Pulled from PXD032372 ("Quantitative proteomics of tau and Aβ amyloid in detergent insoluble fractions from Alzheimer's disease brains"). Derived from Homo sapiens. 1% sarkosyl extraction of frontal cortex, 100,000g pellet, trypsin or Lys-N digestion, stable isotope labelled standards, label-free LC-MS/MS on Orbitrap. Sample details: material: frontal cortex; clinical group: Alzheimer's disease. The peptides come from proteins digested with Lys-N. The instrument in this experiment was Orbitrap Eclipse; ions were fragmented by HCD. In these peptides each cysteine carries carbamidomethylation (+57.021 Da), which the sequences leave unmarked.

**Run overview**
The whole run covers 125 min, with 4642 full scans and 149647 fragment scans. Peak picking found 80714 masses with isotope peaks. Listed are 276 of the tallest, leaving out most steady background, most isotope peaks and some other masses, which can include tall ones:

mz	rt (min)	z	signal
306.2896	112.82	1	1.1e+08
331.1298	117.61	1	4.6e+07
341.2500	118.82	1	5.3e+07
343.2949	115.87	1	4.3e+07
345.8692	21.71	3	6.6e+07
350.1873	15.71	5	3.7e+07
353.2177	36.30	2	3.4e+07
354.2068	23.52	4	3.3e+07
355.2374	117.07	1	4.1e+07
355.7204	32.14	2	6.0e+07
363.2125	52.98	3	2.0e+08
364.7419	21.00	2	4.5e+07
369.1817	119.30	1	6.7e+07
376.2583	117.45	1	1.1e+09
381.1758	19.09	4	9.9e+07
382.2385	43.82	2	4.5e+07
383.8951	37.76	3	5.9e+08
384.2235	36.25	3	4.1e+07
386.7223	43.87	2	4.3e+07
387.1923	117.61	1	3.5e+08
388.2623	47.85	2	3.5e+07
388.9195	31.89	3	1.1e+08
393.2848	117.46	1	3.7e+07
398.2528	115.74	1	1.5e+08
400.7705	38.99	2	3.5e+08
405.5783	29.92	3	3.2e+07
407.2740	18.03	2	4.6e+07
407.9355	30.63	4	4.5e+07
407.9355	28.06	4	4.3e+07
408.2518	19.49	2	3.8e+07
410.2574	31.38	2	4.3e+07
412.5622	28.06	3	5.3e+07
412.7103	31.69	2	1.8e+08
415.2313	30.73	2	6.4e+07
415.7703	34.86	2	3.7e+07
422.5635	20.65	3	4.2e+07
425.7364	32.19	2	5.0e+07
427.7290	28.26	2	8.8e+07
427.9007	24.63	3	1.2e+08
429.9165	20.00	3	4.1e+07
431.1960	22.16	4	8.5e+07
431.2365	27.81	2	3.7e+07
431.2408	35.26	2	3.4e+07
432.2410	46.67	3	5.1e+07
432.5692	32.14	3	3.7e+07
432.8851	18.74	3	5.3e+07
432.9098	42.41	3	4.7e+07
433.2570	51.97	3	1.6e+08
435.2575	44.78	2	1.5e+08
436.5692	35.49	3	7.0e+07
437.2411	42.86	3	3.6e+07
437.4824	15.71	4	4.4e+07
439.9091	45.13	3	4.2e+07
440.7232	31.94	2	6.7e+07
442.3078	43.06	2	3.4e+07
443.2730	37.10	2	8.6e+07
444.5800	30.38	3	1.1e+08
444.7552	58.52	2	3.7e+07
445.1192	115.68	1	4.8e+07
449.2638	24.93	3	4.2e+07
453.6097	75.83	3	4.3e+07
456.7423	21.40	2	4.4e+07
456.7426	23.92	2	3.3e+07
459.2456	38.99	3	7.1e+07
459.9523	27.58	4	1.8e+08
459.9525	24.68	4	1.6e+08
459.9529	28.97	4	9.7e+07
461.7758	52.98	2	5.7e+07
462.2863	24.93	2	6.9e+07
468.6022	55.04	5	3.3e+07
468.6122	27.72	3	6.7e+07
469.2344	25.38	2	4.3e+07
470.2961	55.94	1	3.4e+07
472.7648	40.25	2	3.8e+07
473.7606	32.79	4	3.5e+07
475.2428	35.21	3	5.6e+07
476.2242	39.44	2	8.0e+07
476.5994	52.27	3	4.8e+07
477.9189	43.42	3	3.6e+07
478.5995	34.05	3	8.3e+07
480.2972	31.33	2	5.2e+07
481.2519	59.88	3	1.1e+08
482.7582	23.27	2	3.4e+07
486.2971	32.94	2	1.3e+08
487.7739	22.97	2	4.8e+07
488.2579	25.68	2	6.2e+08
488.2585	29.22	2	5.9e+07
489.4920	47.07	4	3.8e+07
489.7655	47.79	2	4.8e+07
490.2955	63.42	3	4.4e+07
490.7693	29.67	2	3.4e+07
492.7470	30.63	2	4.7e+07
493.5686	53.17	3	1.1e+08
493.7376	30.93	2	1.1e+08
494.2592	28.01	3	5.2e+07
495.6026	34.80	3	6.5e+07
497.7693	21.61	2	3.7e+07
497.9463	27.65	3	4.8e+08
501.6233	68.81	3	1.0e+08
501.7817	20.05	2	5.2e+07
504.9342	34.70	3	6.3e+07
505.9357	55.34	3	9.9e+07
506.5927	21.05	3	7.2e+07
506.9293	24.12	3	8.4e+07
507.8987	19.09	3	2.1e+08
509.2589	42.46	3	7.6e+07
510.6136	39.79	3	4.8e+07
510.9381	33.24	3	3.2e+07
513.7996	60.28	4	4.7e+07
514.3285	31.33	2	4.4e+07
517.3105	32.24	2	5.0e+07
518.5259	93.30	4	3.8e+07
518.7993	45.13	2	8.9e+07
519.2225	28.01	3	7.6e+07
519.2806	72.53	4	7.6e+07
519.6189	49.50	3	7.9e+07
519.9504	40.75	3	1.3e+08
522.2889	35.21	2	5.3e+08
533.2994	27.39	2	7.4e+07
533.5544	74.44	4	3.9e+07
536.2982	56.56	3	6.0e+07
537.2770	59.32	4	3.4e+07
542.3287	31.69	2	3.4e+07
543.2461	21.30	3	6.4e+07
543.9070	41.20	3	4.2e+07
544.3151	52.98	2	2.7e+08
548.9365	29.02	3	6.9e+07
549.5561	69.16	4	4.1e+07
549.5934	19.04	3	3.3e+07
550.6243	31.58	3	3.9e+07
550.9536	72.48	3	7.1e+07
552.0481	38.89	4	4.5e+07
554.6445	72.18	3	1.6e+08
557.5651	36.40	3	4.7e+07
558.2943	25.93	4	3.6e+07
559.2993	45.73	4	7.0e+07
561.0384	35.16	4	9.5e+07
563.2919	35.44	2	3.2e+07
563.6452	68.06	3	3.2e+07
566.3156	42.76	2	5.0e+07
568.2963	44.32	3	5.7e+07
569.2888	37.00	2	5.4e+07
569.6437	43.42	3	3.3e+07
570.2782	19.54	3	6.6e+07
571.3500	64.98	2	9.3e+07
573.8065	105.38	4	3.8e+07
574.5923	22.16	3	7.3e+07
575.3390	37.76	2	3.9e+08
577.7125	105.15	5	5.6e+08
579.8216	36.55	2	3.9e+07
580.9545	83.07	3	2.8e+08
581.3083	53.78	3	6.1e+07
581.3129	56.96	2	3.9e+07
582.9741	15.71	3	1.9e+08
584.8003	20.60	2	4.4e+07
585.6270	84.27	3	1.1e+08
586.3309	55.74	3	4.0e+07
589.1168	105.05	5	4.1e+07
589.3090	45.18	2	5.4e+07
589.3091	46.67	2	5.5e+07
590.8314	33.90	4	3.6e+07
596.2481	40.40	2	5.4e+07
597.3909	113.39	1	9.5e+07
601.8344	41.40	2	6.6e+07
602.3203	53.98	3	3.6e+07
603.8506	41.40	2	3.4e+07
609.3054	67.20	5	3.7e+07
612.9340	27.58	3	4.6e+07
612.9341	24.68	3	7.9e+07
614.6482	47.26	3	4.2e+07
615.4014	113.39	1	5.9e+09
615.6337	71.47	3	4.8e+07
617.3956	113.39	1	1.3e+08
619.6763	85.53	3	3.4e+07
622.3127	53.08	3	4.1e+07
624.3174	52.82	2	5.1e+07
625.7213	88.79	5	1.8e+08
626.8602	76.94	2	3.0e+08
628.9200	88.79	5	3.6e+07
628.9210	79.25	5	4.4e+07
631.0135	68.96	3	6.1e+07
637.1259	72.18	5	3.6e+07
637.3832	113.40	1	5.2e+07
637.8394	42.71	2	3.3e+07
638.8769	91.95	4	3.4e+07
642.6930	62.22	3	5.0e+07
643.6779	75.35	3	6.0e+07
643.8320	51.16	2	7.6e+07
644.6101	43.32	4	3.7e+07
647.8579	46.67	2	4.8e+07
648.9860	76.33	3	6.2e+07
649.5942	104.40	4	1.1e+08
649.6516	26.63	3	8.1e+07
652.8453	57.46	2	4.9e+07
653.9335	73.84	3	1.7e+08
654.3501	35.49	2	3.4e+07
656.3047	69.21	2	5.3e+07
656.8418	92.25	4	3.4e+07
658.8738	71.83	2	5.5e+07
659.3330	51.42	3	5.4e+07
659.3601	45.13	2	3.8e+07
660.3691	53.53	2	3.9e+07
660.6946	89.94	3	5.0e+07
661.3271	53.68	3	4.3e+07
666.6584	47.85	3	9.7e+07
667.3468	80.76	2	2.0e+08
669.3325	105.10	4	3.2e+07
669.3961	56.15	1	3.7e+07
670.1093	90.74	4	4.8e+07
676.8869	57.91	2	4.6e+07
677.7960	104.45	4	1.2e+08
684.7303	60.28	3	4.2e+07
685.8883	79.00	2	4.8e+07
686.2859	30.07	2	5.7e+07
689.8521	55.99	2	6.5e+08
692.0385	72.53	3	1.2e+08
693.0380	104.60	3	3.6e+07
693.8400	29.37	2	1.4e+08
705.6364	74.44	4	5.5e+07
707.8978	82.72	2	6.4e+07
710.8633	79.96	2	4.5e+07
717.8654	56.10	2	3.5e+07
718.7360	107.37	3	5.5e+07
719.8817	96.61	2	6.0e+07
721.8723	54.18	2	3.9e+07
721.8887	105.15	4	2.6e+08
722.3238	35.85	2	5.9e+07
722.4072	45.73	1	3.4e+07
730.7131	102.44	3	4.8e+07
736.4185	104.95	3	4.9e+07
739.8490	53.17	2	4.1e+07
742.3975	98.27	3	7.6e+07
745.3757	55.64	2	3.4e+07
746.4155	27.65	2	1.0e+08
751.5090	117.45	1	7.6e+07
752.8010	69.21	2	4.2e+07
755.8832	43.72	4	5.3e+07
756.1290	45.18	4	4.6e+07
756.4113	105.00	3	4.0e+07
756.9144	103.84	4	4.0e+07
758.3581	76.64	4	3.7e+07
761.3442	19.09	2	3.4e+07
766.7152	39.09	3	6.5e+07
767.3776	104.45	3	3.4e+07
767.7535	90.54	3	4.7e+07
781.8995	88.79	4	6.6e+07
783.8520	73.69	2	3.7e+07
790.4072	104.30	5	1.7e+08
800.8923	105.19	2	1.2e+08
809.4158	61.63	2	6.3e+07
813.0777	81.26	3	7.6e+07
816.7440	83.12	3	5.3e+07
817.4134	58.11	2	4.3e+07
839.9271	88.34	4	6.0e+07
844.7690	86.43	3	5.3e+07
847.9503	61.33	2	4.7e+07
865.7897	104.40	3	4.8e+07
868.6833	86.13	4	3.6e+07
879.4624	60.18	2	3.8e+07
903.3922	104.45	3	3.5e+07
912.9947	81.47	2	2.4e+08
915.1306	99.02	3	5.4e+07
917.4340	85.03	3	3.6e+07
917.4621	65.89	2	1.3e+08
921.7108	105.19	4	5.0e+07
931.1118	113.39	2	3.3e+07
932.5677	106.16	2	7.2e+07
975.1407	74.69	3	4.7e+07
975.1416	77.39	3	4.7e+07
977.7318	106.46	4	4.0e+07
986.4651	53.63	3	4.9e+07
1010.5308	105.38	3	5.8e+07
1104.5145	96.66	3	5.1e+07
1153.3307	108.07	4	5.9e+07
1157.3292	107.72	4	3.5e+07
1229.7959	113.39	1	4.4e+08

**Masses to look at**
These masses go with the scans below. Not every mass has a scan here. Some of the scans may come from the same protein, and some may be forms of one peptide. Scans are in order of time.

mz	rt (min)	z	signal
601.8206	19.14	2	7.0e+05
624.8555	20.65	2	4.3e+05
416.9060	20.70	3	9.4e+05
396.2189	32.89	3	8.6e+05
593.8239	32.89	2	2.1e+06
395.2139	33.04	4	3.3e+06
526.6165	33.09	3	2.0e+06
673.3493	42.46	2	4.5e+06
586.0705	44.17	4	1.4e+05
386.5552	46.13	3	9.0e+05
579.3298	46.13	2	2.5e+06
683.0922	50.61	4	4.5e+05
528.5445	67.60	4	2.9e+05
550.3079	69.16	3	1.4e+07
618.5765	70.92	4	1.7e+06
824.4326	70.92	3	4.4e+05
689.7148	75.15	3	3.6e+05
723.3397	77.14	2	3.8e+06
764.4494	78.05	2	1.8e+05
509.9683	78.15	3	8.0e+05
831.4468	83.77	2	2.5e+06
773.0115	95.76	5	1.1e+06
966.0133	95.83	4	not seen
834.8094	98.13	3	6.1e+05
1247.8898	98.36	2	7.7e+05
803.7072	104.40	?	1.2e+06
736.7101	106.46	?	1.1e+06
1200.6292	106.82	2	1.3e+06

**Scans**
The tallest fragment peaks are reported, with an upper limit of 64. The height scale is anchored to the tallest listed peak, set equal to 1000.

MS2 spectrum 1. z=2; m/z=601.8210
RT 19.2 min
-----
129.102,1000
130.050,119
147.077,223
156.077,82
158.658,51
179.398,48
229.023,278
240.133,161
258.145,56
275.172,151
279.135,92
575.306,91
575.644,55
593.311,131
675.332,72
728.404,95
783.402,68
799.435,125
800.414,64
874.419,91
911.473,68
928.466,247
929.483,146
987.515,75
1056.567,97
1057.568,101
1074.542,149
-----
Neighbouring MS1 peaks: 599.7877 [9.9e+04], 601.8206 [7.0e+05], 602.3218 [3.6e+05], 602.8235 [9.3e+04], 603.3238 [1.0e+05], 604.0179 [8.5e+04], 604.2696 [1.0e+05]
Peak identities: 147.077 y1, 275.172 y2, 675.332 y6, 874.419 y8, 987.515 y9, 1074.542 y10, 728.404 b7, 799.435 b8, 928.466 b9, 1056.567 b10, 130.050 y1-NH3, 258.145 y2-NH3, 593.311 precursor-NH3(2+), 1057.568 b10 M+1
Rank 1: KSLAQAEAEKQ (0.99)
From: Plectin (PLEC, Q15149)

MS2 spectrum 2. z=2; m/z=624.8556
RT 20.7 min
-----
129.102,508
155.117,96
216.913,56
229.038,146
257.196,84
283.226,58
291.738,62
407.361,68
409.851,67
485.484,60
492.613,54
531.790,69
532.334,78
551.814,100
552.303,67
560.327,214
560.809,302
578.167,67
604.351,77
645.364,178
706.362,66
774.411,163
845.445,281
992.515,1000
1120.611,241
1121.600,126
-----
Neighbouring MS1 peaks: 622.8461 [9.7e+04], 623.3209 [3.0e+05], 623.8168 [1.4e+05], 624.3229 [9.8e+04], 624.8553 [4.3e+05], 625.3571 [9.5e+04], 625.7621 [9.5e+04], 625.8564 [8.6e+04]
Peak identities: 645.364 y5, 774.411 y6, 845.445 y7, 992.515 y8, 1120.611 y9, 560.809 y9(2+), 257.196 b2, 604.351 b5, 551.814 b9(2+), 552.303 y9-NH3(2+)
Rank 1: KKFAEQTLRQ (0.99)
From: Plectin (PLEC, Q15149)

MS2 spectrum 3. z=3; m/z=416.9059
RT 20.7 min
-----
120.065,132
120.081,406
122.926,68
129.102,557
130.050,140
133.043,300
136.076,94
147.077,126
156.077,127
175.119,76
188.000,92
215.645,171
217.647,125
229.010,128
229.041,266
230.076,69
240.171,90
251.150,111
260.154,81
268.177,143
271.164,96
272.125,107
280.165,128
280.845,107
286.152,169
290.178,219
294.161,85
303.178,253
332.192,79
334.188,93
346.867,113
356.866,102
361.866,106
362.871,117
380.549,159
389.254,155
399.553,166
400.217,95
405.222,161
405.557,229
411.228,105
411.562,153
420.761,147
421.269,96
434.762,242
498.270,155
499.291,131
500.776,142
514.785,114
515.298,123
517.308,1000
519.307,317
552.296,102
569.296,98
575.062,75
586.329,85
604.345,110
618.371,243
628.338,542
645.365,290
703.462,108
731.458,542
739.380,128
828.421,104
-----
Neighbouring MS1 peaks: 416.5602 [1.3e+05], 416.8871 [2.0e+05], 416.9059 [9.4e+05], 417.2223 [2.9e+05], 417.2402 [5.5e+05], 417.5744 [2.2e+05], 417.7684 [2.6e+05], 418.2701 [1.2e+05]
Peak identities: 147.077 y1, 303.178 y2, 517.308 y4, 645.365 y5, 129.102 b2(2+), 604.345 b5, 130.050 y1-NH3, 286.152 y2-NH3, 628.338 y5-NH3, 828.421 y7-NH3, 552.296 y9-NH3(2+), 240.171 b2-NH3, 586.329 b5-H2O, 294.161 b5-NH3(2+), 411.228 precursor-NH3(3+), 120.081 immonium F, 411.562 precursor-NH3(3+) M+1
Rank 1: KKFAEQTLRQ (0.99)
From: Plectin (PLEC, Q15149)

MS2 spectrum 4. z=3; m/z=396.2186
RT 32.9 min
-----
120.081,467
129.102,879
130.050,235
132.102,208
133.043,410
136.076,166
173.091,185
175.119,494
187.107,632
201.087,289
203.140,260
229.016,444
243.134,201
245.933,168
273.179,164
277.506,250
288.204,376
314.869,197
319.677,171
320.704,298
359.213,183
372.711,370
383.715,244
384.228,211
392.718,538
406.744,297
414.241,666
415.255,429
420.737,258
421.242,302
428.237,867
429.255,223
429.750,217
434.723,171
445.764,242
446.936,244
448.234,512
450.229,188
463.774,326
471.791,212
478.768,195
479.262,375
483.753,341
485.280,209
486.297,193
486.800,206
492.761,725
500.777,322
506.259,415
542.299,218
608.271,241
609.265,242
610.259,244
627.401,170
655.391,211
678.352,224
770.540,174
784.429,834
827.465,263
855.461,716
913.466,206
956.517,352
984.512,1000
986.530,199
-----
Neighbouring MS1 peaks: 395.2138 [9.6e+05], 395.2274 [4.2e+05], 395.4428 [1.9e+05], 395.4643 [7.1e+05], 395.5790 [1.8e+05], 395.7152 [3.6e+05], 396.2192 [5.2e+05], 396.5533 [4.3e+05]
Peak identities: 203.140 y2, 542.299 b4, 655.391 b5, 784.429 b6, 392.718 b6(2+), 855.461 b7, 428.237 b7(2+), 984.512 b8, 492.761 b8(2+), 383.715 b6-H2O(2+), 483.753 b8-H2O(2+), 956.517 a8
Rank 1: KRQELEAELA (0.99)
From: Plectin (PLEC, Q15149)

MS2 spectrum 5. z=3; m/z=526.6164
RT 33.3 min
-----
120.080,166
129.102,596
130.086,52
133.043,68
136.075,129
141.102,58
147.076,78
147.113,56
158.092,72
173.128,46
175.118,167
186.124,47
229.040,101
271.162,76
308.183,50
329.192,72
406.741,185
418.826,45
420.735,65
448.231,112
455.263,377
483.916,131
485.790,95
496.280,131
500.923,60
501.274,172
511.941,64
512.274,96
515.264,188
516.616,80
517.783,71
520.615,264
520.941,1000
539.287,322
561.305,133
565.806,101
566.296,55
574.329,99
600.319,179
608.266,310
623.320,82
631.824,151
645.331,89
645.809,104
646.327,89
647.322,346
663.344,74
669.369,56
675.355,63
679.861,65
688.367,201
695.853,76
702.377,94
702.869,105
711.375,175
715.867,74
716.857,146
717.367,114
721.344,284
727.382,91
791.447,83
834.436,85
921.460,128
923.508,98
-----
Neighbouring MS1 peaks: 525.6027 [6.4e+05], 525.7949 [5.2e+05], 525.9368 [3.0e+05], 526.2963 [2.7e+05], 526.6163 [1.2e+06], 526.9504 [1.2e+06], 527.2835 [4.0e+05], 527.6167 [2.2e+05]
Peak identities: 175.118 y1, 448.231 y3, 608.266 y4, 721.344 y5, 834.436 y6, 921.460 y7, 539.287 y8(2+), 647.322 y10(2+), 483.916 y11(3+), 501.274 b4, 329.192 b5(2+), 485.790 b8(2+), 565.806 b9(2+), 158.092 y1-NH3, 716.857 y11-NH3(2+), 727.382 b6-NH3, 420.735 b7-NH3(2+), 520.615 precursor-H2O(3+), 520.941 precursor-NH3(3+), 133.043 immonium C(cam)
Rank 1: KRTDRSILCCLR (0.99)
From: Prostaglandin E synthase 3 (PTGES3, Q15185)

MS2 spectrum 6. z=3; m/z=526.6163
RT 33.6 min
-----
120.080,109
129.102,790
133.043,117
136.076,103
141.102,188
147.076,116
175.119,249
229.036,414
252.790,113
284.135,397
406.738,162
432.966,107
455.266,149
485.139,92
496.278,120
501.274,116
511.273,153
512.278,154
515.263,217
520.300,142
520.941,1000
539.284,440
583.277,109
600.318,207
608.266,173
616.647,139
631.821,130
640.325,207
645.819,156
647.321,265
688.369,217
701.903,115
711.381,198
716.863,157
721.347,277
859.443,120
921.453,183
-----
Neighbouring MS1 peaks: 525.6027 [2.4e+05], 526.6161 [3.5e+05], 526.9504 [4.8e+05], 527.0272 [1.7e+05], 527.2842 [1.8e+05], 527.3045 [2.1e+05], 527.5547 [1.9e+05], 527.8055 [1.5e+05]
The same precursor as scan 5 and at about the same time. Recurring here: scan 5's b4, y1, y4, y5, y7, y8(2+) and y10(2+).
Peak identities: 175.119 y1, 608.266 y4, 721.347 y5, 921.453 y7, 539.284 y8(2+), 647.321 y10(2+), 501.274 b4, 645.819 b10(2+), 716.863 y11-NH3(2+), 520.941 precursor-NH3(3+), 133.043 immonium C(cam)
Rank 1: KRTDRSILCCLR (0.99)
From: Prostaglandin E synthase 3 (PTGES3, Q15185)

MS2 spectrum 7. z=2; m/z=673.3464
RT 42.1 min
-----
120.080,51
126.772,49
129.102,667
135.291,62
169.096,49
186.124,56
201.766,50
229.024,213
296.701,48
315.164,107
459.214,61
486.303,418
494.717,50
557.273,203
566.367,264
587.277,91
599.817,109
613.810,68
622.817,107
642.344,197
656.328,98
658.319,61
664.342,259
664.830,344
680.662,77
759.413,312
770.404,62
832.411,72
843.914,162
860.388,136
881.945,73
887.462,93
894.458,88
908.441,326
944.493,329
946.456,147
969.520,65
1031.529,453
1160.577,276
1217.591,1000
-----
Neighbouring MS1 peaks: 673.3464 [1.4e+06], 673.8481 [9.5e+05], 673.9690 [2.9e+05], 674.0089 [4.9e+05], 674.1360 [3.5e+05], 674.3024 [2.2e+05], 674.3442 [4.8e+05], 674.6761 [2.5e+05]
Peak identities: 486.303 y4, 759.413 y6, 887.462 y7, 944.493 y8, 1031.529 y9, 1160.577 y10, 1217.591 y11, 186.124 b2, 315.164 b3, 459.214 b5, 587.277 b6, 860.388 b8, 557.273 b10(2+), 613.810 b11(2+), 169.096 b2-NH3, 664.342 precursor-H2O(2+), 664.830 precursor-NH3(2+)
Rank 1: KGESGQSWPRLT (0.99)
From: Prostaglandin E synthase 3 (PTGES3, Q15185)

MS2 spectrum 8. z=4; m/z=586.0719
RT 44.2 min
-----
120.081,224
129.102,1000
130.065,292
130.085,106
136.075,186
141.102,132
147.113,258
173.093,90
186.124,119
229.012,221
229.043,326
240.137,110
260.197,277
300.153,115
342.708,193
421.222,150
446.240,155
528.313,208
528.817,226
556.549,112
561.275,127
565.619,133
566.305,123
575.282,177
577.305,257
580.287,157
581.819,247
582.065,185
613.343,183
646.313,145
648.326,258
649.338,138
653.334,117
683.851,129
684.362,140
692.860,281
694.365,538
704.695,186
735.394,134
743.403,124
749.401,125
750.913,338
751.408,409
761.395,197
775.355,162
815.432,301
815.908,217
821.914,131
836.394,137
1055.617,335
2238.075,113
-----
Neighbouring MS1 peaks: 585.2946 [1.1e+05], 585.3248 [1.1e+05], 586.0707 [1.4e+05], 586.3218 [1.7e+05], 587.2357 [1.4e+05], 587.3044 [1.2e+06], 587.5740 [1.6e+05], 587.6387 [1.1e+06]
Peak identities: 446.240 y4, 575.282 y5, 646.313 y6, 775.355 y7, 694.365 y13(2+), 750.913 y14(2+), 815.432 y15(2+), 613.343 b5, 421.222 b7(2+), 581.819 precursor-NH3(4+), 582.065 precursor-NH3(4+) M+1, 751.408 y14(2+) M+1
Rank 1: KRQAEVELASRVKAEAEAARE (0.90)
From: Plectin (PLEC, Q15149)

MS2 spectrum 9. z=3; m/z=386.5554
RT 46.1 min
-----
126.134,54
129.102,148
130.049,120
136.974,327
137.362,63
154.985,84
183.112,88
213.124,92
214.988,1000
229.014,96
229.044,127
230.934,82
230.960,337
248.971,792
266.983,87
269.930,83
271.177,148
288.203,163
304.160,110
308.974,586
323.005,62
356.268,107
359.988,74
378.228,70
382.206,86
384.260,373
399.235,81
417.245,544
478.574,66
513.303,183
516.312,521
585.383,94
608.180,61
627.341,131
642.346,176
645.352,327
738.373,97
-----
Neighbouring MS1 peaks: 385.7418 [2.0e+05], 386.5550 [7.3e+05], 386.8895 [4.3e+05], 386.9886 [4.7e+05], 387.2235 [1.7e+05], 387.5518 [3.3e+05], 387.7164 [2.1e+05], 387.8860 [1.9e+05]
Peak identities: 288.203 y2, 417.245 y3, 516.312 y4, 645.352 y5, 271.177 b3, 384.260 b4, 513.303 b5, 642.346 b6, 399.235 y3-H2O, 627.341 y5-H2O, 183.112 b2-NH3, 356.268 a4
Rank 1: KAALEEVERL (0.99)
From: Plectin (PLEC, Q15149)

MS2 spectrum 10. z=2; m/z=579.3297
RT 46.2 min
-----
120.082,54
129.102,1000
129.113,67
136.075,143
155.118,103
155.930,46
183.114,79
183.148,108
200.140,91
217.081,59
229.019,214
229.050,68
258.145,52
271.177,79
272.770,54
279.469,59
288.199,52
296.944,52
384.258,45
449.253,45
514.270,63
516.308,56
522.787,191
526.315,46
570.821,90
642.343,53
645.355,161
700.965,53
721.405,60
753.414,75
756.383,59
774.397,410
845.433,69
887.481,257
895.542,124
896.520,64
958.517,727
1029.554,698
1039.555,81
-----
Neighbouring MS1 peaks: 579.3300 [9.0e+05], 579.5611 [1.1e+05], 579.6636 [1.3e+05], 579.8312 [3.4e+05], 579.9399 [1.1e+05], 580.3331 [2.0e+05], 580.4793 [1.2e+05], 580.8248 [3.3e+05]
Same neutral mass as scan 9, at another charge and at about the same time. Recurring here: scan 9's b3, b4, b6, y2, y4 and y5.
Peak identities: 288.199 y2, 516.308 y4, 645.355 y5, 774.397 y6, 887.481 y7, 958.517 y8, 1029.554 y9, 200.140 b2, 271.177 b3, 384.258 b4, 642.343 b6, 756.383 y6-H2O, 183.114 b2-NH3, 129.113 immonium R
Rank 1: KAALEEVERL (0.99)
From: Plectin (PLEC, Q15149)

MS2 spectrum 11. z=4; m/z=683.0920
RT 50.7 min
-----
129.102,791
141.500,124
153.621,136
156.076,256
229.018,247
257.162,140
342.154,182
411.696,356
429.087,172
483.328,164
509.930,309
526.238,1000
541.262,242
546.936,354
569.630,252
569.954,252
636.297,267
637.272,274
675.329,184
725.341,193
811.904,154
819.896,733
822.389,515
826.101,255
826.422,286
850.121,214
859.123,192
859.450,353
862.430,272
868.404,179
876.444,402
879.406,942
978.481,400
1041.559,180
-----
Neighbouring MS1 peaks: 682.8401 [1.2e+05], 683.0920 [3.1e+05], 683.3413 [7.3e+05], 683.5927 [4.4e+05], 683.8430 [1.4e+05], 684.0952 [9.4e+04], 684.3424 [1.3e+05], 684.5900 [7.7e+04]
Peak identities: 342.154 y2, 526.238 y4, 725.341 y6, 822.389 y7, 411.696 y7(2+), 879.406 y8, 978.481 y9, 257.162 b2, 819.896 b14(2+), 546.936 b14(3+), 876.444 b15(2+), 636.297 y5-H2O, 637.272 y5-NH3
Rank 1: KQVEVTVHKGDECQLVGPAQPSHW (0.90)
From: Plectin (PLEC, Q15149)

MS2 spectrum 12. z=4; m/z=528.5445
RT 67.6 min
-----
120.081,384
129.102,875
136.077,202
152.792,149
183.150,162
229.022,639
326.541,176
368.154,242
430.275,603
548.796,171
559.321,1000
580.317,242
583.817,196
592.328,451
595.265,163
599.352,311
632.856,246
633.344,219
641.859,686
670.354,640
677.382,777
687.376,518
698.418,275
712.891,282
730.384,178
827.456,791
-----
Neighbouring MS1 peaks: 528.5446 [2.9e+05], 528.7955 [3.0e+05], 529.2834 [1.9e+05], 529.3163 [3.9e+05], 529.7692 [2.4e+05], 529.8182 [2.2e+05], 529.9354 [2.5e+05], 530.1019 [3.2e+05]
Peak identities: 430.275 y4, 559.321 y5, 687.376 y6, 592.328 b11(2+), 641.859 b12(2+), 677.382 b13(2+), 712.891 b14(2+), 670.354 y6-NH3, 120.081 b2-H2O(2+), 583.817 b11-NH3(2+), 632.856 b12-H2O(2+), 633.344 b12-NH3(2+)
Rank 1: KQVAEEAARLSVAAQEAARL (0.90)
From: Plectin (PLEC, Q15149)

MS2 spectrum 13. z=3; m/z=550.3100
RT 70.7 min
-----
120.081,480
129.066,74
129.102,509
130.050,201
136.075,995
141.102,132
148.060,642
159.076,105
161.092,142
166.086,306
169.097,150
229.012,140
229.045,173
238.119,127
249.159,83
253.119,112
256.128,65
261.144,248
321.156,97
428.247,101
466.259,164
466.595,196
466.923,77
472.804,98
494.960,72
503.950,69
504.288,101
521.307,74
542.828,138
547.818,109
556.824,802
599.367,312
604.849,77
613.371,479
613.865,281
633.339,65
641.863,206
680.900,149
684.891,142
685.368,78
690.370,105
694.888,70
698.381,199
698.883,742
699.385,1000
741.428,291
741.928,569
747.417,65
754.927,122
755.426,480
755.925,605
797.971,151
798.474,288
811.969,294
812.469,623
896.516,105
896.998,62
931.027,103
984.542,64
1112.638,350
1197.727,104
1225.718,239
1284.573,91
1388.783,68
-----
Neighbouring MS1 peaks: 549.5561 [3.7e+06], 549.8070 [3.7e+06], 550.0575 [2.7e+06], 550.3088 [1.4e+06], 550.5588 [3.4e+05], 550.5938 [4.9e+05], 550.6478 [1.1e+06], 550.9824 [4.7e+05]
Peak identities: 148.060 y1, 261.144 y2, 521.307 b9(2+), 1112.638 b10, 556.824 b10(2+), 1225.718 b11, 613.371 b11(2+), 1388.783 b12, 694.888 b12(2+), 130.050 y1-H2O, 547.818 b10-H2O(2+), 604.849 b11-NH3(2+), 1197.727 a11, 136.075 immonium Y
Rank 1: KLEQVRSLSAIYLE (0.90)
From: Plectin (PLEC, Q15149)

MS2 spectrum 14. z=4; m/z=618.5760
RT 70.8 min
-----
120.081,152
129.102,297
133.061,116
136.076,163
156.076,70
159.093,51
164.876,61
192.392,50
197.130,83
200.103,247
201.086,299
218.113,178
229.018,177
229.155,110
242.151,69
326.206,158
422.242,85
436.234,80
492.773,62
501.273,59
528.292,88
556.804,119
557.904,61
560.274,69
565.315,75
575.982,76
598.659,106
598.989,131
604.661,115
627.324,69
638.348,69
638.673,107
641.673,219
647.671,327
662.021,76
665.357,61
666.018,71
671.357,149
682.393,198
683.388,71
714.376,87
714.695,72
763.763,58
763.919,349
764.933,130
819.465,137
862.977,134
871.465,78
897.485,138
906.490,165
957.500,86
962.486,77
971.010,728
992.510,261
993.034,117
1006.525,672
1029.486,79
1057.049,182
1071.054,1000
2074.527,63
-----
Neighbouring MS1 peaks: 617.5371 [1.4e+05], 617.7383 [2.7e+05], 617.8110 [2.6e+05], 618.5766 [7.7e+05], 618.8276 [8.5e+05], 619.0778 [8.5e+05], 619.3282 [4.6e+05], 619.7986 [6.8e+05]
Peak identities: 218.113 y2, 871.465 b7, 436.234 b7(2+), 492.773 b8(2+), 556.804 b9(2+), 819.465 b13(2+), 862.977 b14(2+), 906.490 b15(2+), 604.661 b15(3+), 971.010 b16(2+), 647.671 b16(3+), 1006.525 b17(2+), 671.357 b17(3+), 1071.054 b18(2+), 714.376 b18(3+), 200.103 y2-H2O, 201.086 y2-NH3, 897.485 b15-H2O(2+), 962.486 b16-NH3(2+), 242.151 internal IQ
Rank 1: KRSIQEELQQLRQSSEAEIQA (0.99)
From: Plectin (PLEC, Q15149)

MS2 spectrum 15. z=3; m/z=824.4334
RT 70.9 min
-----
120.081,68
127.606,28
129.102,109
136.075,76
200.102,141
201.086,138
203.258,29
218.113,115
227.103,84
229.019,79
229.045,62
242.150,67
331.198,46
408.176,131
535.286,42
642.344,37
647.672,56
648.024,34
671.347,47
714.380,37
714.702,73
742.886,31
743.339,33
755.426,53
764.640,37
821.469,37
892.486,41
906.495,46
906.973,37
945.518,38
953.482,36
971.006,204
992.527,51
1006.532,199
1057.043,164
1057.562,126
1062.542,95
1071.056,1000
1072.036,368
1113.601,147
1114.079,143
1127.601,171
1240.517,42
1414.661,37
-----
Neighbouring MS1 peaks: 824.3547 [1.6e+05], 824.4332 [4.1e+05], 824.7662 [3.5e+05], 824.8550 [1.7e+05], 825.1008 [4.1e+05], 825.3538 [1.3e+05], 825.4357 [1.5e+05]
Same neutral mass as scan 14, in a different charge state and at about the same time. The peaks in common include that scan's b15(2+), b16(2+), b17(2+), b18(2+) and y2.
Peak identities: 218.113 y2, 331.198 y3, 755.426 b12(2+), 906.495 b15(2+), 971.006 b16(2+), 1006.532 b17(2+), 1071.056 b18(2+), 1127.601 b19(2+), 200.102 y2-H2O, 201.086 y2-NH3, 671.347 y12-H2O(2+), 1062.542 b18-NH3(2+), 242.150 internal IQ
Rank 1: KRSIQEELQQLRQSSEAEIQA (0.90)
From: Plectin (PLEC, Q15149)

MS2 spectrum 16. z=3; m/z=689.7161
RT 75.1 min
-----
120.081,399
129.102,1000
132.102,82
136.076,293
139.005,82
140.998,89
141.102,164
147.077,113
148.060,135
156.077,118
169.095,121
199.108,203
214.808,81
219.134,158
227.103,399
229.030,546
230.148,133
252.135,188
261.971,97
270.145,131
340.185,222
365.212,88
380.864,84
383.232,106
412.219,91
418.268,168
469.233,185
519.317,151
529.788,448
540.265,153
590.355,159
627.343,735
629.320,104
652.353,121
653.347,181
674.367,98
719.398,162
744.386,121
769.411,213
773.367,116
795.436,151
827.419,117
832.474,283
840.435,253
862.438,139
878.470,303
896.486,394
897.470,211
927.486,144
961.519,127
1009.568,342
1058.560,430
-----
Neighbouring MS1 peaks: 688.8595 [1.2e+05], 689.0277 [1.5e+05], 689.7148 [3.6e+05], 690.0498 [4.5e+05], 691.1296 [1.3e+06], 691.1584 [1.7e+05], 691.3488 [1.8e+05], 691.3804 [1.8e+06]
Peak identities: 132.102 y1, 219.134 y2, 418.268 y4, 519.317 y5, 590.355 y6, 719.398 y7, 832.474 y8, 961.519 y9, 1058.560 y10, 529.788 y10(2+), 627.343 b6, 795.436 b8, 896.486 b9, 1009.568 b10, 878.470 b9-H2O, 230.148 a2, 252.135 internal PAT-H2O, 270.145 internal PAT, 340.185 internal LPE, 383.232 internal PATL, 469.233 internal PELE, 540.265 internal PELEA
Rank 1: KEAQAVPATLPELEATKASL (0.99)
From: Plectin (PLEC, Q15149)

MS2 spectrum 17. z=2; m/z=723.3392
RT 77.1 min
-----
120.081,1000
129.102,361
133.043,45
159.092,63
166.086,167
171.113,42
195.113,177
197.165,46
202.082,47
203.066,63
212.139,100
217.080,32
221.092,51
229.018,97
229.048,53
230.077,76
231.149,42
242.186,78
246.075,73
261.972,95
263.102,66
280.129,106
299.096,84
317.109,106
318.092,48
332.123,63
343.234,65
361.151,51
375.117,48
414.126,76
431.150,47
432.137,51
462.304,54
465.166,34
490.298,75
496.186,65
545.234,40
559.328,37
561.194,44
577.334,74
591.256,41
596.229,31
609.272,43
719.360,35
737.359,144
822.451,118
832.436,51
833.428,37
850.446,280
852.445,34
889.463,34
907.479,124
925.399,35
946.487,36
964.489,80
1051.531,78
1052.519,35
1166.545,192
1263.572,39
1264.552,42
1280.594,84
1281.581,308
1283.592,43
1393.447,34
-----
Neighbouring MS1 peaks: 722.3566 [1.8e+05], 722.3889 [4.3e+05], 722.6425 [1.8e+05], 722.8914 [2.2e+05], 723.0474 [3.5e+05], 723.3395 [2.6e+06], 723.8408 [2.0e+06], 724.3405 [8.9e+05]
Peak identities: 166.086 y1, 280.129 y2, 596.229 y6, 242.186 b2, 343.234 b3, 490.298 b4, 577.334 b5, 737.359 b6, 850.446 b7, 907.479 b8, 964.489 b9, 1051.531 b10, 1166.545 b11, 1280.594 b12, 263.102 y2-NH3, 465.166 y4-NH3, 559.328 b5-H2O, 719.360 b6-H2O, 832.436 b7-H2O, 833.428 b7-NH3, 889.463 b8-H2O, 946.487 b9-H2O, 1263.572 b12-NH3, 462.304 a4, 822.451 a7, 171.113 internal LG, 202.082 internal GGS, 203.066 internal SD, 230.077 internal DN, 299.096 internal SDN-H2O, 317.109 internal SDN, 361.151 internal SCL, 496.186 internal TFSC, 120.081 immonium F, 133.043 immonium C(cam)
Rank 1: KLTFSCLGGSDNF (0.99)
From: Prostaglandin E synthase 3 (PTGES3, Q15185)

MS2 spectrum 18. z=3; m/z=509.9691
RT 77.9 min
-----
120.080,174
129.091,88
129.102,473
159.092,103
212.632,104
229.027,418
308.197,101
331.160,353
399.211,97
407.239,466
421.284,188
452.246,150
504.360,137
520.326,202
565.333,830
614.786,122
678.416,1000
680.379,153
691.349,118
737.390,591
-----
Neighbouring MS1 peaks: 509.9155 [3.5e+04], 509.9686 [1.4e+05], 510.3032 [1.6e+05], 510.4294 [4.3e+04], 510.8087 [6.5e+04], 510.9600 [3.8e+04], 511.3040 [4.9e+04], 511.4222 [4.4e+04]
Peak identities: 331.160 y3, 737.390 y7, 452.246 b4, 565.333 b5, 678.416 b6, 308.197 internal PPL, 407.239 internal GVLH
Rank 1: KEPPLLLGVLHPNT (0.90)
From: Adipocyte plasma membrane-associated protein (APMAP, Q9HDC9)

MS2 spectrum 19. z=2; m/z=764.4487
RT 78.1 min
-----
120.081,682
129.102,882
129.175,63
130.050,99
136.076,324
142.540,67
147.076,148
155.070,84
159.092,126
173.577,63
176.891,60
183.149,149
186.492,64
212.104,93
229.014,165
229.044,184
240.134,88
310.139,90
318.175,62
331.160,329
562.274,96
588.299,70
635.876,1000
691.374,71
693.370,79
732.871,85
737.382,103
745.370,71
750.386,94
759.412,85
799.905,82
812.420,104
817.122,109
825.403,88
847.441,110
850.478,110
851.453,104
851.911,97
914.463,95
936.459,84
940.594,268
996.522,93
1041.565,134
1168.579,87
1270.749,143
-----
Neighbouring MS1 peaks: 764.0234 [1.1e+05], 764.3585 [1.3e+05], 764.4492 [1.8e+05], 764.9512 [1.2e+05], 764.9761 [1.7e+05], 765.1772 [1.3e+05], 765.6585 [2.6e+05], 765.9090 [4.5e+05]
Peak identities: 331.160 y3, 737.382 y7, 850.478 y8, 1270.749 y12, 635.876 y12(2+), 240.134 b2-H2O
Rank 1: KEPPLLLGVLHPNT (0.90)
From: Adipocyte plasma membrane-associated protein (APMAP, Q9HDC9)

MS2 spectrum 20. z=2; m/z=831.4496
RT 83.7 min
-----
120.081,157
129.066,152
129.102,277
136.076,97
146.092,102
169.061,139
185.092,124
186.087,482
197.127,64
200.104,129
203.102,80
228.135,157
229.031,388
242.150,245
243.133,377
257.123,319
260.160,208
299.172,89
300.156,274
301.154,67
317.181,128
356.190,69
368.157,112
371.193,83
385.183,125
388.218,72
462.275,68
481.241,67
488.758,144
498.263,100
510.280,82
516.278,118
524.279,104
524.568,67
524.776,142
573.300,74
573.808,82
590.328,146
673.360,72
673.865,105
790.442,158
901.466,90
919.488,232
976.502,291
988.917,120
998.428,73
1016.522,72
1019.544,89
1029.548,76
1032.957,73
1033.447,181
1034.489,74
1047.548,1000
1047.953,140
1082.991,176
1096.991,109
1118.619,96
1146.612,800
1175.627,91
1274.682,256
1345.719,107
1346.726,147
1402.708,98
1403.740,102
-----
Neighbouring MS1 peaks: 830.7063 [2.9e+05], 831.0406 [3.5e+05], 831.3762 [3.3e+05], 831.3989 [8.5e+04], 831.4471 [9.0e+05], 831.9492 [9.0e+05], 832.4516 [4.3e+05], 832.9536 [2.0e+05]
Peak identities: 260.160 y2, 317.181 y3, 388.218 y4, 516.278 y5, 462.275 b4, 590.328 b5, 790.442 b7, 919.488 b8, 976.502 b9, 488.758 b9(2+), 1047.548 b10, 524.279 b10(2+), 1146.612 b11, 573.808 b11(2+), 1274.682 b12, 1345.719 b13, 673.360 b13(2+), 1402.708 b14, 242.150 y2-H2O, 243.133 y2-NH3, 299.172 y3-H2O, 300.156 y3-NH3, 371.193 y4-NH3, 573.300 b5-NH3, 901.466 b8-H2O, 1029.548 b10-H2O, 1118.619 a11, 129.066 internal GA, 186.087 internal GQ, 200.104 internal QA, 228.135 internal VQ, 257.123 internal QAG, 356.190 internal GAVQ, 385.183 internal QAGQ, 136.076 immonium Y, 673.865 b13(2+) M+1, 1346.726 b13 M+1
Rank 1: KGIYQSLEGAVQAGQL (0.99)
From: Plectin (PLEC, Q15149)

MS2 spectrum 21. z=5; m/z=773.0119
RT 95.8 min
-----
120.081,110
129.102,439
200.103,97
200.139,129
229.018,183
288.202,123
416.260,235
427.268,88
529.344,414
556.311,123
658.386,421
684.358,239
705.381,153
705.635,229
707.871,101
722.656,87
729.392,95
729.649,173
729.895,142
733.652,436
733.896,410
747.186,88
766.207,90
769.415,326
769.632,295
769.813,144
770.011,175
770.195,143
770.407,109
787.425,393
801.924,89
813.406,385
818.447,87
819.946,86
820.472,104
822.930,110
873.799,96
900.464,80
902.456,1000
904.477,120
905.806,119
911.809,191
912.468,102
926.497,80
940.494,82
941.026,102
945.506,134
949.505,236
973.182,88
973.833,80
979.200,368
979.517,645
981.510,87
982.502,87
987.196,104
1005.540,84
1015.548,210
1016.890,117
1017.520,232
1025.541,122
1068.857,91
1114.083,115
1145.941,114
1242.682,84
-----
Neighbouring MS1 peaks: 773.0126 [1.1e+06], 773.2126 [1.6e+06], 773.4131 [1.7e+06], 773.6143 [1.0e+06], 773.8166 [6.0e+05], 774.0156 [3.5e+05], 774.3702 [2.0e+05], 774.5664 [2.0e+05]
Peak identities: 288.202 y2, 416.260 y3, 529.344 y4, 658.386 y5, 787.425 y6, 902.456 y7, 1015.548 y8, 1242.682 y10, 818.447 y13(2+), 945.506 y23(3+), 979.200 y24(3+), 1016.890 y25(3+), 200.139 b2, 427.268 b4, 556.311 b5, 684.358 b6, 813.406 b7, 926.497 b8, 819.946 b14(2+), 941.026 b16(2+), 1005.540 b17(2+), 873.799 b22(3+), 911.809 b23(3+), 949.505 b24(3+), 987.196 b25(3+), 1025.541 b26(3+), 770.407 y6-NH3, 982.502 y16-NH3(2+), 769.415 precursor-H2O(5+), 200.103 internal AQ
Rank 1: KAQVEQELTTLRLQLEETDHQKNLLDEELQRL (0.99)
From: Plectin (PLEC, Q15149)

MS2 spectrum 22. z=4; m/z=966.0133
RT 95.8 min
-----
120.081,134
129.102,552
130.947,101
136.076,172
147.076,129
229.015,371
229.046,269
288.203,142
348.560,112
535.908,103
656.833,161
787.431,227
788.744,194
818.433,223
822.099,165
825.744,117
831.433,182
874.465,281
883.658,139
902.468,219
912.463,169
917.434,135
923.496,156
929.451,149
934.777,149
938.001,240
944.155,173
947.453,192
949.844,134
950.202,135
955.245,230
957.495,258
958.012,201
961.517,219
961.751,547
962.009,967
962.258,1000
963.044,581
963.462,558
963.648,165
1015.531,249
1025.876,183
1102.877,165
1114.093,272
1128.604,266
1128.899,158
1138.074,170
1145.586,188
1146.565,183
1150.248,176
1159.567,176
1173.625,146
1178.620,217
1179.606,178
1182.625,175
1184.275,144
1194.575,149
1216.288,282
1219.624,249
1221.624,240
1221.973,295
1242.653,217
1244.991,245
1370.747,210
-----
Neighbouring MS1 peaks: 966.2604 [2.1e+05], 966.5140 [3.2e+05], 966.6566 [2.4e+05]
The same neutral mass as scan 21, at another charge and at about the same time. The peaks in common include scan 21's y2, y6, y7, y8 and y13(2+).
Peak identities: 288.203 y2, 787.431 y6, 902.468 y7, 1015.531 y8, 1242.653 y10, 1370.747 y11, 818.433 y13(2+), 822.099 y20(3+), 1145.586 y28(3+), 1178.620 y29(3+), 1244.991 y31(3+), 1128.604 b10, 961.517 precursor-H2O(4+), 961.751 precursor-NH3(4+), 962.009 precursor-NH3(4+) M+1, 962.258 precursor-NH3(4+) M+2
Rank 1: KAQVEQELTTLRLQLEETDHQKNLLDEELQRL (0.90)
From: Plectin (PLEC, Q15149)

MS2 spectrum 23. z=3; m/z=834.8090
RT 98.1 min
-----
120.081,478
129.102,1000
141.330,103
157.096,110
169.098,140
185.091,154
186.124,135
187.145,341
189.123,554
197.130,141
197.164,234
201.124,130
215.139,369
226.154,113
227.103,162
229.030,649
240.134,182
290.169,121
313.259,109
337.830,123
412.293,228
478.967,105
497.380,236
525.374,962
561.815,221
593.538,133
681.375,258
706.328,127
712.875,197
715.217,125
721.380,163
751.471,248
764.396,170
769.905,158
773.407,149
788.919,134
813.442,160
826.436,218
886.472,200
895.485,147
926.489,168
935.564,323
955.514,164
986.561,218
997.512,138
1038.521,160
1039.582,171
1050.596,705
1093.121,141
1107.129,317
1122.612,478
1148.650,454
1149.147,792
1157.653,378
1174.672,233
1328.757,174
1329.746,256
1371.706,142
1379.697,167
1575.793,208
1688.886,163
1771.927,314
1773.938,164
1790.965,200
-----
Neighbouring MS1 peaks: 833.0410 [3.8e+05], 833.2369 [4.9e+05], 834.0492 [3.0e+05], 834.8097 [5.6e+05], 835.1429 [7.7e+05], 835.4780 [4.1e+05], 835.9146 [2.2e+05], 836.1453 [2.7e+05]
Peak identities: 189.123 y2, 290.169 y3, 1328.757 y12, 412.293 b4, 525.374 b5, 751.471 b7, 935.564 b9, 1174.672 b12, 1050.596 b20(2+), 1107.129 b21(2+), 1157.653 b22(2+), 1148.650 b22-H2O(2+), 1149.147 b22-NH3(2+), 313.259 a3, 497.380 a5, 240.134 internal PAA
Rank 1: KVLALPEPSPAAPTLRSELELTLG (0.90)
From: Plectin (PLEC, Q15149)

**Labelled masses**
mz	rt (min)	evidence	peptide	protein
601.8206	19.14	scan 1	KSLAQAEAEKQ	PLEC
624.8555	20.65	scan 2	KKFAEQTLRQ	PLEC
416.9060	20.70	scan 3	KKFAEQTLRQ	PLEC
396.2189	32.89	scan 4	KRQELEAELA	PLEC
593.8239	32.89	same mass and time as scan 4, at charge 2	KRQELEAELA	PLEC
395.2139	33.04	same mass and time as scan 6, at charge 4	KRTDRSILCCLR	PTGES3
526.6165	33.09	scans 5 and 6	KRTDRSILCCLR	PTGES3
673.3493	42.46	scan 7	KGESGQSWPRLT	PTGES3
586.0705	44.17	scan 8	KRQAEVELASRVKAEAEAARE	PLEC
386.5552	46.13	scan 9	KAALEEVERL	PLEC
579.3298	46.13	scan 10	KAALEEVERL	PLEC
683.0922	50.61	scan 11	KQVEVTVHKGDECQLVGPAQPSHW	PLEC
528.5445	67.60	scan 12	KQVAEEAARLSVAAQEAARL	PLEC
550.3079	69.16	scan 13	KLEQVRSLSAIYLE	PLEC
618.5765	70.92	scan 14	KRSIQEELQQLRQSSEAEIQA	PLEC
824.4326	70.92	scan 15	KRSIQEELQQLRQSSEAEIQA	PLEC
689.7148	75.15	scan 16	KEAQAVPATLPELEATKASL	PLEC
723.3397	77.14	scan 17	KLTFSCLGGSDNF	PTGES3
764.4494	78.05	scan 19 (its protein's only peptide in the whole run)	KEPPLLLGVLHPNT	APMAP (rests on one peptide)
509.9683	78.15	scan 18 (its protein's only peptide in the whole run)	KEPPLLLGVLHPNT	APMAP (rests on one peptide)
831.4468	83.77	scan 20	KGIYQSLEGAVQAGQL	PLEC
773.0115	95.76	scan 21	KAQVEQELTTLRLQLEETDHQKNLLDEELQRL	PLEC
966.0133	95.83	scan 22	KAQVEQELTTLRLQLEETDHQKNLLDEELQRL	PLEC
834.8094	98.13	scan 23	KVLALPEPSPAAPTLRSELELTLG	PLEC
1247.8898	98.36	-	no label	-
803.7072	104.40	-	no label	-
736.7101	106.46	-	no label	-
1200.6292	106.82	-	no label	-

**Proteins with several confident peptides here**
- Scans 1, 2, 3, 4, 8, 9, 10, 11, 12, 13, 14, 15, 16, 20, 21, 22 and 23: 13 peptides of Plectin (PLEC, Q15149). These scans cover residues 477-492, 953-976, 1186-1223, 1250-1269, 1552-1572, 1647-1667, 1792-1802, 1886-1895, 2142-2151, 2308-2349 and 2411-2430 of its 4684 residues.
- Scans 5, 6, 7 and 17: 3 peptides of Prostaglandin E synthase 3 (PTGES3, Q15185). These scans cover residues 35-47 and 67-90 of its 160 residues.